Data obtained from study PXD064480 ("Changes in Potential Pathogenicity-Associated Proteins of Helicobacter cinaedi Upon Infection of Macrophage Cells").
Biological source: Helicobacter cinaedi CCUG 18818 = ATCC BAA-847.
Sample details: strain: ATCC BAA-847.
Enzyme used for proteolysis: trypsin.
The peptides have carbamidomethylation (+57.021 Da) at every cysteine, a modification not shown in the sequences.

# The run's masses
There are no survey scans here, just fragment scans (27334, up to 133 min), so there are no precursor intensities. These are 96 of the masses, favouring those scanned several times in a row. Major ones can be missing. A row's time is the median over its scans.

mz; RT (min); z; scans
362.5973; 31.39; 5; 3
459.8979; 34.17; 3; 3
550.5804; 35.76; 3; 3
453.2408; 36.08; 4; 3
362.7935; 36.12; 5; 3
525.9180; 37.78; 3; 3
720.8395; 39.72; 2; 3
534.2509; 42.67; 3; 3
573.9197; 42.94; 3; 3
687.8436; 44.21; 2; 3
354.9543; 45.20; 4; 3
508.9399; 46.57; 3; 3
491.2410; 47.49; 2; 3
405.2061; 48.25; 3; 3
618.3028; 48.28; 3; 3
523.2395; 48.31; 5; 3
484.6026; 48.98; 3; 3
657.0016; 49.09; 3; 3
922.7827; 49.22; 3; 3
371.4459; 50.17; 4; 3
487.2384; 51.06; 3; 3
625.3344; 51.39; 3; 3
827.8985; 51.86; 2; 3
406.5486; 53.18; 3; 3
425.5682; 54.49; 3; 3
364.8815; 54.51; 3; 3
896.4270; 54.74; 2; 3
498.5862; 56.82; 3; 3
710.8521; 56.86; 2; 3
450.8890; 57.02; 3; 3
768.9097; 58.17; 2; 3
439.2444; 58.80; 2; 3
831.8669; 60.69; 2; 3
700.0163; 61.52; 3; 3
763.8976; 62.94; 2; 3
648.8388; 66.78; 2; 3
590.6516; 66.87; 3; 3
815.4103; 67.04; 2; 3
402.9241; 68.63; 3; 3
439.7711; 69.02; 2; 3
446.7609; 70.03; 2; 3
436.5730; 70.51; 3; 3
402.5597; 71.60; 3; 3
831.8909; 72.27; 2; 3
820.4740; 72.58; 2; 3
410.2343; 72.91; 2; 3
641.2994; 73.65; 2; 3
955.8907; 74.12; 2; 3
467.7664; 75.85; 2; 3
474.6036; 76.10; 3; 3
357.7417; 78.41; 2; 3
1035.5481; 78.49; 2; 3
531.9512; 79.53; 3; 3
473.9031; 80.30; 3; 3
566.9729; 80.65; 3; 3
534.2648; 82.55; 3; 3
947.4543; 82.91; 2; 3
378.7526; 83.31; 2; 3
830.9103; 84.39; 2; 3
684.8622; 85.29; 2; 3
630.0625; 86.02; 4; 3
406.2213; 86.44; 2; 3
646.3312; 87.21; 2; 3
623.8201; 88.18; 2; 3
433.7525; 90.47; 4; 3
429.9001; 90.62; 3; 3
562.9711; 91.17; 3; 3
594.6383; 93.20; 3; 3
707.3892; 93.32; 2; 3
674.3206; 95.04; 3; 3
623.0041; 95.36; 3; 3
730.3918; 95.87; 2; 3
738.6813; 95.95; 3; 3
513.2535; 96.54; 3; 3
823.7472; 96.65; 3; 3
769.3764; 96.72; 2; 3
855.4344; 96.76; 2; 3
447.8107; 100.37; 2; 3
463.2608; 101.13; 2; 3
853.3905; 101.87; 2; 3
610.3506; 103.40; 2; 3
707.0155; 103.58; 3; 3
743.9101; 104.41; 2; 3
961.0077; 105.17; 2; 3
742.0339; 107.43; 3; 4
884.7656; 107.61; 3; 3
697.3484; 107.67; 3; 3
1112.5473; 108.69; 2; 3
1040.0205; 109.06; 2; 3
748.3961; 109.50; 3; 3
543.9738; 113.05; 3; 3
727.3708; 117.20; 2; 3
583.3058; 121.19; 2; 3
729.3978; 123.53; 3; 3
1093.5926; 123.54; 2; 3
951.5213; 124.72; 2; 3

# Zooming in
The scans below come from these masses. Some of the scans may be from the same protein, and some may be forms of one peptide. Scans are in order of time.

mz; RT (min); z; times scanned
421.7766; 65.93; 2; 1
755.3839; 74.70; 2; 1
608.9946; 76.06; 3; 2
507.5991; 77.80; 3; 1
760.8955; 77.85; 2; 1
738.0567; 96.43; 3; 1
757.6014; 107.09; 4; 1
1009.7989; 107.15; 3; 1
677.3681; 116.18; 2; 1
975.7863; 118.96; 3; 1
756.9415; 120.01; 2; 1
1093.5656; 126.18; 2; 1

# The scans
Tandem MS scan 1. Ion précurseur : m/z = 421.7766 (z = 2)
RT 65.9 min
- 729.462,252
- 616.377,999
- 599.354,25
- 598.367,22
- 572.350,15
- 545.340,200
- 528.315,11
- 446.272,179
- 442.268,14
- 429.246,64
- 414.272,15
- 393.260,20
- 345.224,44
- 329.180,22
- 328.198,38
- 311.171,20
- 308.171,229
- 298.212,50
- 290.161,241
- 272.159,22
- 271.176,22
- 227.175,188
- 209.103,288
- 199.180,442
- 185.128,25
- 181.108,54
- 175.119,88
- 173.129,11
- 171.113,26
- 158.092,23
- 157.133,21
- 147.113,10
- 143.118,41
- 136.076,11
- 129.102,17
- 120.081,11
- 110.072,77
Suggested sequence: ILAVTGIR [0.99]
Protein: UDP-N-acetyl-D-glucosamine 2-epimerase, UDP-hydrolysing (neuC, A0AAI8MLZ1)
Fragment ions:
ion	m/z
int AV-CO	143.12
int LA-CO	157.13
y1-NH3	158.09
int AV	171.11
y1	175.12
int LA	185.13
a2	199.18
b2	227.18
y2-NH3	271.18
int AVT	272.16
b3	298.21
y3-NH3	328.20
int AVTG	329.18
y3	345.22
y4-NH3	429.25
y4	446.27
y5-NH3	528.32
y5	545.34
y6-H2O	598.37
y6-NH3	599.35
y6	616.38
y7	729.46

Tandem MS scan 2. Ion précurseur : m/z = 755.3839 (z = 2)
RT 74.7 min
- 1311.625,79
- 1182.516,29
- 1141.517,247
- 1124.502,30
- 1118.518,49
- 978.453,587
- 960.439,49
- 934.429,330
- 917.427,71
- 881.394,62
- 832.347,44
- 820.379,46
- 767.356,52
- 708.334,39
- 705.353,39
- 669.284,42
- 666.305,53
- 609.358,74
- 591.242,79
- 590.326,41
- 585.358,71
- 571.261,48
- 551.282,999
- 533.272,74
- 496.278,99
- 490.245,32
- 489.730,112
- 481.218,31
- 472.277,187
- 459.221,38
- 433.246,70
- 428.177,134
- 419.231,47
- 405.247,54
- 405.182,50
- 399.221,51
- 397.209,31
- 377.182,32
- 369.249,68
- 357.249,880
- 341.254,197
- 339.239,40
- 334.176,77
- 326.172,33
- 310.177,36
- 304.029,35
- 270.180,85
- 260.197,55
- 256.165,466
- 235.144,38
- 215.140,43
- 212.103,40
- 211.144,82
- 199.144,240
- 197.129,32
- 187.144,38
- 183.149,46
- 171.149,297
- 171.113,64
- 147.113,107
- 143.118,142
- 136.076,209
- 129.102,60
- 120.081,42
Suggested sequence: VVGIYPNTDPGSYK [0.99]
Protein: UDP-N-acetyl-D-glucosamine 2-epimerase, UDP-hydrolysing (neuC, A0AAI8MLZ1)
Fragment ions:
ion	m/z
y1-H2O	129.10
Y immonium	136.08
int GI-CO	143.12
y1	147.11
int GI	171.11
a2	171.15
b2	199.14
int PN	212.10
b3	256.17
int VGI	270.18
y2	310.18
int GIY	334.18
a4	341.25
b4	369.25
y3	397.21
int PNTD	428.18
int VGIY	433.25
y9-NH3 2+	481.22
y9 2+	489.73
y5-H2O	533.27
y5	551.28
y10 2+	571.26
y6	666.31
y7	767.36
y8	881.39
y9-H2O	960.44
y9	978.45
y10	1141.52
y12	1311.63

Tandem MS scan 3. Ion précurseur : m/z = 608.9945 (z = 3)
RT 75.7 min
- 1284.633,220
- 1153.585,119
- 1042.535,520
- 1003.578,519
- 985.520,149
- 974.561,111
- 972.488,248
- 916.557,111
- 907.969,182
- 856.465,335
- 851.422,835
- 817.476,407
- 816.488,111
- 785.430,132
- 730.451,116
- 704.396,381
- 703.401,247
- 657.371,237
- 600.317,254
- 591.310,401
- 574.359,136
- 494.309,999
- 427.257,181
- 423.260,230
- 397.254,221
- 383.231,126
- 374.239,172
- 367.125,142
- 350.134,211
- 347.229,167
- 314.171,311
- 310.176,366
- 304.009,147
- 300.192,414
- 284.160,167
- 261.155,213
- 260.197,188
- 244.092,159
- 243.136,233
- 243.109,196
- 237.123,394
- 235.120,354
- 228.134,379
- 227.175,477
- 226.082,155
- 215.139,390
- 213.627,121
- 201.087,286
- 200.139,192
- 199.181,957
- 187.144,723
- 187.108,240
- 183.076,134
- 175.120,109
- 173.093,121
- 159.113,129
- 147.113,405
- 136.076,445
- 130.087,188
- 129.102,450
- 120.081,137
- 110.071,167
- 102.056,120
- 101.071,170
Suggested sequence: ILEAINQGEAQYPHIK with an M+1 precursor [0.99]
Protein: UDP-N-acetyl-D-glucosamine 2-epimerase, UDP-hydrolysing (neuC, A0AAI8MLZ1)
Fragment ions:
ion	m/z
Q immonium	101.07
E immonium	102.06
H immonium	110.07
y1-H2O	129.10
y1-NH3	130.09
Y immonium	136.08
y1	147.11
a2	199.18
b2	227.18
y2	260.20
int LEA	314.17
y3	397.25
b4	427.26
y4	494.31
y5	657.37
y6	785.43
y7	856.47
y9	1042.54
y11	1284.63

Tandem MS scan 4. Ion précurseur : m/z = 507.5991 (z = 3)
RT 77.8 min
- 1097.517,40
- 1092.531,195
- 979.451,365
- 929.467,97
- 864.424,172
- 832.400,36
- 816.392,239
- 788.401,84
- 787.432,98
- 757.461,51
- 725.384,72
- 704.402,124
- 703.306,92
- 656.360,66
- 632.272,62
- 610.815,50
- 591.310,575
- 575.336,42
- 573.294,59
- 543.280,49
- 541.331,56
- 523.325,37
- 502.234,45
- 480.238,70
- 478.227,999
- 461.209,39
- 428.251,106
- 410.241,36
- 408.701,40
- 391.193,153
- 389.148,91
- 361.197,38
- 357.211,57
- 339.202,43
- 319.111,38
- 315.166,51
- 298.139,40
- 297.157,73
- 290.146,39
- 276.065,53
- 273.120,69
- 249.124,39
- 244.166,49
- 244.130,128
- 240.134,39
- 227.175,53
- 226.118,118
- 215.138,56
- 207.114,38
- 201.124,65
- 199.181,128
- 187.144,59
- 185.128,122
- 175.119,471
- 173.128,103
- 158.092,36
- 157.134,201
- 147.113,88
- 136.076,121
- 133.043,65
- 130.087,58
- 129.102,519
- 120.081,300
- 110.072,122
Suggested sequence: IADKIDCLLSTDR with an M+1 precursor [0.99]
Protein: UDP-N-acetyl-D-glucosamine 2-epimerase, UDP-hydrolysing (neuC, A0AAI8MLZ1)
Fragment ions:
ion	m/z
C(cam) immonium	133.04
a2	157.13
y1-NH3	158.09
int LS-CO	173.13
y1	175.12
b2	185.13
int LL-CO	199.18
int LS	201.12
int LL	227.18
int DK	244.13
y2-NH3	273.12
int DC	276.07
y2	290.15
int ADK	315.17
int DKI	357.21
int IDC	389.15
y3	391.19
b7 2+	408.70
b4-H2O	410.24
b4	428.25
y4	478.23
int IDCL	502.23
b5-H2O	523.33
b5	541.33
y5-H2O	573.29
y5	591.31
y10 2+	610.82
b6	656.36
y6	704.40
a7	788.40
b7	816.39
y7	864.42
b8	929.47
y8	979.45
y9	1092.53

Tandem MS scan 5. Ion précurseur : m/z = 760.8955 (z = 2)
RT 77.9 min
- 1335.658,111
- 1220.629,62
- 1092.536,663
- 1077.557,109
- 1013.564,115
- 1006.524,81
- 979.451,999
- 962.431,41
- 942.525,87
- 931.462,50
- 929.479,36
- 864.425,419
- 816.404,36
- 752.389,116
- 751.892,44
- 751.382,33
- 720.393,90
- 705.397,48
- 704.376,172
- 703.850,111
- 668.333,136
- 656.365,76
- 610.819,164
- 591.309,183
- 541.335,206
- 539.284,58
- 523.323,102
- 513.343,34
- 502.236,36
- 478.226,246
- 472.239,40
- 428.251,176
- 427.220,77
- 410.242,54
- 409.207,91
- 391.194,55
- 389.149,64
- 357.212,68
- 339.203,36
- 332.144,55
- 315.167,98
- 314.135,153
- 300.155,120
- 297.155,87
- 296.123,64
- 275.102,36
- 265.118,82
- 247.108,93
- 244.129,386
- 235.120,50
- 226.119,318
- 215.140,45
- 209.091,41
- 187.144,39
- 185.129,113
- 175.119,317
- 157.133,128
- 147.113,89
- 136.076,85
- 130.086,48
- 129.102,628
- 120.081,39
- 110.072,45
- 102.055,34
Suggested sequence: IADKIDCLLSTDR with an M+1 precursor [0.99]
Protein: UDP-N-acetyl-D-glucosamine 2-epimerase, UDP-hydrolysing (neuC, A0AAI8MLZ1)
Fragment ions:
ion	m/z
a2	157.13
y1	175.12
b2	185.13
int DK	244.13
b3	300.16
int ADK	315.17
int DKI	357.21
int IDC	389.15
y3	391.19
b4-H2O	410.24
b4	428.25
int DKID	472.24
y4	478.23
int IDCL	502.24
a5	513.34
b5-H2O	523.32
b5	541.34
y5	591.31
y10 2+	610.82
b6	656.37
y11 2+	668.33
y12 2+	703.85
prec-H2O 2+	751.38
y7	864.43
b8	929.48
y8-NH3	962.43
y8	979.45
y9	1092.54
y10	1220.63
y11	1335.66

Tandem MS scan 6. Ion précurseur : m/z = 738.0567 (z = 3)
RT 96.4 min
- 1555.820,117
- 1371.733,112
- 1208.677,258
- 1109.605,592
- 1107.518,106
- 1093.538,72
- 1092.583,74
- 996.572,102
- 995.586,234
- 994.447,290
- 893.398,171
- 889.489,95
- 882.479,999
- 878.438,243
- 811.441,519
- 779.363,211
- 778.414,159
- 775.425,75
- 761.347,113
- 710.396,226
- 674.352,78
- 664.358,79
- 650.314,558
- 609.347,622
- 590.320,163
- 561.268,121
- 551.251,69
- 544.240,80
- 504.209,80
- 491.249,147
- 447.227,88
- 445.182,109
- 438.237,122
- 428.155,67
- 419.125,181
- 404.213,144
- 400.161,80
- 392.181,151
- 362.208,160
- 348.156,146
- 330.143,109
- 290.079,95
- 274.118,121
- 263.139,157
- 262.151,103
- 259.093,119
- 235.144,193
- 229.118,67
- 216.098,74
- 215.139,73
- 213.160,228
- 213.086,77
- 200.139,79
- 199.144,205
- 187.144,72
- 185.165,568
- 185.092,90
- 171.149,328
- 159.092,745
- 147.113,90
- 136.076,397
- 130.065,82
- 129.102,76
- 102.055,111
Suggested sequence: IVWSGNPSYVNIATTPHISR [0.99]
Protein: UDP-N-acetyl-D-glucosamine 2-epimerase, UDP-hydrolysing (neuC, A0AAI8MLZ1)
Fragment ions:
ion	m/z
Y immonium	136.08
W immonium	159.09
int PS	185.09
a2	185.17
b2	213.16
int YV-CO	235.14
y2	262.15
int YV	263.14
int WS	274.12
int PSY-H2O	330.14
int PSY	348.16
int WSGN	445.18
int PSYV	447.23
int PSYVN	561.27
y5	609.35
int PSYVNI	674.35
y6	710.40
y14 2+	778.41
y7	811.44
y8	882.48
y10-NH3	1092.58
y10	1109.61
y11	1208.68
y12	1371.73
y14	1555.82
Likely interfering peptide: VVYVEVCEEITNEPDYQK (3+, m/z 738.68): y1 147.11, b2 199.14, b3 362.21, y3 438.24, b5 590.32, y5 650.31, y7 893.40, y8 994.45

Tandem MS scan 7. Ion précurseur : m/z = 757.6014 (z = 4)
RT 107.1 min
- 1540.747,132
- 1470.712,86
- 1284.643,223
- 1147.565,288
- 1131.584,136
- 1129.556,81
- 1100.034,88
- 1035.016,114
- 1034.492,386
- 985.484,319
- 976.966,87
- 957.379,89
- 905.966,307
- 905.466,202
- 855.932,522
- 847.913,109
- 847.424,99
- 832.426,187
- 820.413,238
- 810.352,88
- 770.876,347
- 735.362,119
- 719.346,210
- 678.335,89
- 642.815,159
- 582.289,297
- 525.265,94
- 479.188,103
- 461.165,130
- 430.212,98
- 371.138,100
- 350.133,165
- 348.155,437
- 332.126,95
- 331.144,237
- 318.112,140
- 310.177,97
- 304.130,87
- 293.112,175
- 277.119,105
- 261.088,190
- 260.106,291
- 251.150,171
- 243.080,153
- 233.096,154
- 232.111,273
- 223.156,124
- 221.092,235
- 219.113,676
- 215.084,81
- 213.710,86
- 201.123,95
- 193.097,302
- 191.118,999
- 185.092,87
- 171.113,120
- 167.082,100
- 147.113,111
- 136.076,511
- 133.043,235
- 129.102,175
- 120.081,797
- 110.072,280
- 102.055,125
Suggested sequence: AFEMEGYEVCVAVANAHLSDIHGNTYK with an M+2 precursor [0.99]
Protein: UDP-N-acetyl-D-glucosamine 2-epimerase, UDP-hydrolysing (neuC, A0AAI8MLZ1)
Fragment ions:
ion	m/z
E immonium	102.06
H immonium	110.07
F immonium	120.08
y1-H2O	129.10
C(cam) immonium	133.04
Y immonium	136.08
y1	147.11
int VA	171.11
a2	191.12
int GY-CO	193.10
int LS	201.12
b2	219.11
int GY	221.09
int HL-CO	223.16
int VC-CO	232.11
int EM-CO	233.10
int EM-H2O	243.08
int HL	251.15
int VC	260.11
int EM	261.09
int FE	277.12
int YE	293.11
y2	310.18
int MEG	318.11
int CVA	331.14
int EGY-H2O	332.13
b3	348.16
int EGY	350.13
int VCVA	430.21
b4	479.19
y4	525.27
y5	582.29
y11 2+	642.82
y12 2+	678.34
y6	719.35
y13 2+	735.36
y14 2+	770.88
y15 2+	820.41
y7	832.43
y16-NH3 2+	847.42
y16 2+	855.93
y17 2+	905.47
y17 2+ iso1	905.97
b8	957.38
y18-NH3 2+	976.97
y18 2+	985.48
y9	1034.49
y19 2+	1035.02
y10-H2O	1129.56
y10	1147.57
y11	1284.64
y14	1540.75

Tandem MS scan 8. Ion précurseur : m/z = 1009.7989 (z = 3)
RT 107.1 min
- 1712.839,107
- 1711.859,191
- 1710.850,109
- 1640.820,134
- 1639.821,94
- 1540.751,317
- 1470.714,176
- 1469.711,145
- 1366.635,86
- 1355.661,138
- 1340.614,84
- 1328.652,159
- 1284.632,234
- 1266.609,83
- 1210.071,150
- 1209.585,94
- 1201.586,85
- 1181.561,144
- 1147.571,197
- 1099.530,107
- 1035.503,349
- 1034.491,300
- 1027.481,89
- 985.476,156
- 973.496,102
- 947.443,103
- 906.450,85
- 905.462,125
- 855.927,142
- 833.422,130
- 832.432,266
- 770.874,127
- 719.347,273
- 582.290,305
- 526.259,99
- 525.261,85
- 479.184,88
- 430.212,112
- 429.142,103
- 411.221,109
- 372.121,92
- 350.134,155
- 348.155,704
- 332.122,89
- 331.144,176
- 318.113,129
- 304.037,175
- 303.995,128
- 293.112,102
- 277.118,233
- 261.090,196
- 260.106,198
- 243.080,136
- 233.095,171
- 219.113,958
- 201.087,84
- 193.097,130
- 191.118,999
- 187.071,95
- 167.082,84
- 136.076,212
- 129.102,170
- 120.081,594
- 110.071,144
Suggested sequence: AFEMEGYEVCVAVANAHLSDIHGNTYK with an M+2 precursor [0.99]
Protein: UDP-N-acetyl-D-glucosamine 2-epimerase, UDP-hydrolysing (neuC, A0AAI8MLZ1)
Fragment ions:
ion	m/z
H immonium	110.07
F immonium	120.08
y1-H2O	129.10
Y immonium	136.08
int EG	187.07
a2	191.12
b2	219.11
int EM-CO	233.10
int EM-H2O	243.08
int VC	260.11
int EM	261.09
int FE	277.12
int YE	293.11
int MEG	318.11
int CVA	331.14
int EGY-H2O	332.12
b3	348.16
int EGY	350.13
y3	411.22
int VCVA	430.21
y4	525.26
y4 iso1	526.26
y5	582.29
y6	719.35
y14 2+	770.87
y7	832.43
y16 2+	855.93
y17 2+	905.46
y8	947.44
y18 2+	985.48
y9	1034.49
y9 iso1	1035.50
y20 2+	1099.53
y10	1147.57
y22 2+	1209.59
y11-H2O	1266.61
y11	1284.63
y12	1355.66
y13	1469.71
y13 iso1	1470.71
y14	1540.75
y15	1639.82
y15 iso1	1640.82
y16	1710.85
y16 iso1	1711.86

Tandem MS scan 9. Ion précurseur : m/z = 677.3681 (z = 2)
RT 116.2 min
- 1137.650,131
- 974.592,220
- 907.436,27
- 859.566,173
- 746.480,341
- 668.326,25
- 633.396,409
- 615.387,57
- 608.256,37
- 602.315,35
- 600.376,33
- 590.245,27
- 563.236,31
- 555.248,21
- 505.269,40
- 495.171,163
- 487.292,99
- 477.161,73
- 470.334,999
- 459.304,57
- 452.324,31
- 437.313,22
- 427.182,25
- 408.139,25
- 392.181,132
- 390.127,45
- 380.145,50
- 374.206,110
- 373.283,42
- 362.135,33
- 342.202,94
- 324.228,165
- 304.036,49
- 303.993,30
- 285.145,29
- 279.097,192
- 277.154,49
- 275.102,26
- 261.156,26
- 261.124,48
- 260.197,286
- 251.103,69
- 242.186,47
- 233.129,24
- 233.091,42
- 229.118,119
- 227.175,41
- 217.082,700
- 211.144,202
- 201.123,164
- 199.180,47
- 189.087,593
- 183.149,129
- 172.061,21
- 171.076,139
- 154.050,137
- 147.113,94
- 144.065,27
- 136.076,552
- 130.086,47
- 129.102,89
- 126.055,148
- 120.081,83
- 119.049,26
Suggested sequence: SEYDILYPILK [0.99]
Protein: UDP-N-acetyl-D-glucosamine 2-epimerase, UDP-hydrolysing (neuC, A0AAI8MLZ1)
Fragment ions:
ion	m/z
y1-H2O	129.10
y1-NH3	130.09
Y immonium	136.08
y1	147.11
int PI-CO	183.15
a2	189.09
int IL-CO	199.18
int DI-CO	201.12
int PI	211.14
b2	217.08
int IL	227.18
int DI	229.12
int YP-CO	233.13
y2-H2O	242.19
int YD-CO	251.10
y2	260.20
int YP	261.12
int LY	277.15
int YD	279.10
int PIL	324.23
int DIL	342.20
b3-H2O	362.14
y3	373.28
int LYP	374.21
b3	380.15
int EYD-H2O	390.13
int YDI	392.18
int EYD	408.14
y4-H2O	452.32
y4	470.33
b4-H2O	477.16
int ILYP	487.29
b4	495.17
int YDIL	505.27
b5-H2O	590.25
b5	608.26
y5	633.40
y6	746.48
y7	859.57
y8	974.59
y9	1137.65

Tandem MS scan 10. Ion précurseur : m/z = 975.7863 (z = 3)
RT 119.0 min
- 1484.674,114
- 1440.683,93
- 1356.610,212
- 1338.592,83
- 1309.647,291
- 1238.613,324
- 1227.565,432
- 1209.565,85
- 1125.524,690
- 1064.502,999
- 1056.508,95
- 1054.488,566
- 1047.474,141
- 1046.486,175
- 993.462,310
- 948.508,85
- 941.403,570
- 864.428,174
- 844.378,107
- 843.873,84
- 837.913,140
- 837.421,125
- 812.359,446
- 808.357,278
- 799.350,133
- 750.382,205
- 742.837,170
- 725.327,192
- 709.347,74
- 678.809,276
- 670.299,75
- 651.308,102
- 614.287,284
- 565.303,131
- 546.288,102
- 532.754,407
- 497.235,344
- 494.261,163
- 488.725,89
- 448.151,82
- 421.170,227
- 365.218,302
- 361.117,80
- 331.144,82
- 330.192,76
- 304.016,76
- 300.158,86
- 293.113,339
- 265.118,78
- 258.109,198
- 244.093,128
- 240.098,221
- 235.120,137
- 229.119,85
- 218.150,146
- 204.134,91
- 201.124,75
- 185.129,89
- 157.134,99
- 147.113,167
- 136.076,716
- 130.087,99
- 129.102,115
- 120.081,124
Suggested sequence: HPLSSEVNEAYEQMAIAIESCAEFAK with an M+1 precursor [0.99]
Protein: UDP-N-acetyl-D-glucosamine 2-epimerase, UDP-hydrolysing (neuC, A0AAI8MLZ1)
Fragment ions:
ion	m/z
F immonium	120.08
y1-H2O	129.10
y1-NH3	130.09
Y immonium	136.08
y1	147.11
int AI-CO	157.13
int AI	185.13
y2-NH3	201.12
y2	218.15
int EV	229.12
b2	235.12
int EQ-H2O	240.10
int NE	244.09
int EQ	258.11
int YE-CO	265.12
int YE	293.11
b3-H2O	330.19
int QMA	331.14
int CAE	361.12
y3	365.22
int YEQ	421.17
int ESCA	448.15
b9-NH3 2+	488.73
y4	494.26
b9 2+	497.24
b10 2+	532.75
y5	565.30
b11 2+	614.29
b6	651.31
b12-NH3 2+	670.30
b12 2+	678.81
y6	725.33
b13 2+	742.84
b7	750.38
b14-H2O 2+	799.35
b14 2+	808.36
y7	812.36
b15 2+	843.87
b15 2+ iso1	844.38
b8	864.43
y8	941.40
b9	993.46
b10-H2O	1046.49
b10-NH3	1047.47
y9	1054.49
b10	1064.50
y10	1125.52
b11-H2O	1209.57
b11	1227.57
y11	1238.61
y12	1309.65
b12-H2O	1338.59
b12	1356.61
y13	1440.68
b13	1484.67

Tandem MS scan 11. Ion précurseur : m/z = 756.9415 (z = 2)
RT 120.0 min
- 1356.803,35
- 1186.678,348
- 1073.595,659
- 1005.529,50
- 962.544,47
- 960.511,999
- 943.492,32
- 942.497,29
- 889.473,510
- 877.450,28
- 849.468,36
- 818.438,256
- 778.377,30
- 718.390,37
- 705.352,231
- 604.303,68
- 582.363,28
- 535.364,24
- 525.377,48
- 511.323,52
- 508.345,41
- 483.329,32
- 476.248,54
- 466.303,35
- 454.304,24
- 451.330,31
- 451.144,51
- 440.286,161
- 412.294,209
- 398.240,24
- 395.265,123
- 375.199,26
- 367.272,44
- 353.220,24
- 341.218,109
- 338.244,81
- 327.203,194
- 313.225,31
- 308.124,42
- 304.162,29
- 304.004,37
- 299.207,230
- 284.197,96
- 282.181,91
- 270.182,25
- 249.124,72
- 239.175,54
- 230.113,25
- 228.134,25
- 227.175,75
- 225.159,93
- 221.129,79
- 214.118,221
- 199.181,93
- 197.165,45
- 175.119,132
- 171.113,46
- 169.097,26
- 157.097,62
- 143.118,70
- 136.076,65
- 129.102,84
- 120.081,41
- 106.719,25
Suggested sequence: GVGLLIAALTQTAER [0.99]
Protein: UDP-N-acetyl-D-glucosamine 2-epimerase, UDP-hydrolysing (neuC, A0AAI8MLZ1)
Fragment ions:
ion	m/z
a2	129.10
int GL-CO	143.12
b2	157.10
int GL	171.11
y1	175.12
int LL-CO	199.18
b3	214.12
int LL	227.18
int TQ	230.11
int VGL	270.18
int GLL	284.20
a4	299.21
y2	304.16
b4	327.20
y3	375.20
a5	412.29
b5	440.29
y4	476.25
b6-H2O	535.36
y5	604.30
y6	705.35
y7	818.44
y8	889.47
y9-H2O	942.50
y9-NH3	943.49
y9	960.51
y10	1073.60
y11	1186.68

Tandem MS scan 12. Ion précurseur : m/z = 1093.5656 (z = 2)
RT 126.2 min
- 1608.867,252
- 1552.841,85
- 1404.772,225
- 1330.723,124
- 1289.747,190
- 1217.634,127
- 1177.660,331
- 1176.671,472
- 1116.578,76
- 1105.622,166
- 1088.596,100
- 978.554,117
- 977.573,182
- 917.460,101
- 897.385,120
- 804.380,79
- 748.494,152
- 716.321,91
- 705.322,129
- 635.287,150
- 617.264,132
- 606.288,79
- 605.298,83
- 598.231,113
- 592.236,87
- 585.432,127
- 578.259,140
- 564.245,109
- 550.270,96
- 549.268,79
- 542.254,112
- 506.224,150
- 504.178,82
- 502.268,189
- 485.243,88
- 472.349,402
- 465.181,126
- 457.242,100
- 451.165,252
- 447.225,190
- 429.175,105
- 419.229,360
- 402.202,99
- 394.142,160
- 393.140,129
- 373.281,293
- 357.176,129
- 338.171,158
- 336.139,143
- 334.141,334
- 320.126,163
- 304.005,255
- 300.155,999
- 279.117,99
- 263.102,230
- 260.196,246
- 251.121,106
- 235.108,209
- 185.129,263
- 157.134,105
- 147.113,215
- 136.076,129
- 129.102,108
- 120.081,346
Suggested sequence: LADFMGFDIAQNDYIVLLK [0.99]
Protein: UDP-N-acetyl-D-glucosamine 2-epimerase, UDP-hydrolysing (neuC, A0AAI8MLZ1)
Fragment ions:
ion	m/z
F immonium	120.08
y1-H2O	129.10
Y immonium	136.08
y1	147.11
a2	157.13
b2	185.13
int DF-CO	235.11
int FM-CO	251.12
y2	260.20
int DF	263.10
int FM	279.12
b3	300.16
int GFD	320.13
int ADF	334.14
int FMG	336.14
y3	373.28
int NDY	393.14
int DFM	394.14
a4	419.23
int AQND	429.18
b4	447.23
int DFMG	451.17
int ADFM	465.18
y4	472.35
int NDYI	506.22
a5	550.27
b5	578.26
y5	585.43
b6	635.29
y6	748.49
b8	897.39
y8	977.57
y9-NH3	1088.60
y9	1105.62
y10	1176.67
y11	1289.75
y12	1404.77
y14	1608.87

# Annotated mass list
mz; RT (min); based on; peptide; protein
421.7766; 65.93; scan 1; ILAVTGIR; neuC
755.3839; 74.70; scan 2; VVGIYPNTDPGSYK; neuC
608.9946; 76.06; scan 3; ILEAINQGEAQYPHIK with an M+1 precursor; neuC
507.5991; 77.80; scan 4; IADKIDCLLSTDR with an M+1 precursor; neuC
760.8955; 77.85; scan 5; IADKIDCLLSTDR with an M+1 precursor; neuC
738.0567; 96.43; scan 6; IVWSGNPSYVNIATTPHISR; neuC
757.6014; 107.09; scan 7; AFEMEGYEVCVAVANAHLSDIHGNTYK with an M+2 precursor; neuC
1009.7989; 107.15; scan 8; AFEMEGYEVCVAVANAHLSDIHGNTYK with an M+2 precursor; neuC
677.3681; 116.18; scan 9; SEYDILYPILK; neuC
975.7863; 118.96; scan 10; HPLSSEVNEAYEQMAIAIESCAEFAK with an M+1 precursor; neuC
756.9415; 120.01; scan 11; GVGLLIAALTQTAER; neuC
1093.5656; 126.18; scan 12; LADFMGFDIAQNDYIVLLK; neuC

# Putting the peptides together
- Scans 1, 2, 3, 4, 5, 6, 7, 8, 9, 10, 11 and 12: 10 peptides of UDP-N-acetyl-D-glucosamine 2-epimerase, UDP-hydrolysing (neuC, A0AAI8MLZ1). These scans cover residues 4-49, 58-70, 77-91, 169-188, 191-235 and 241-270 of its 388 residues.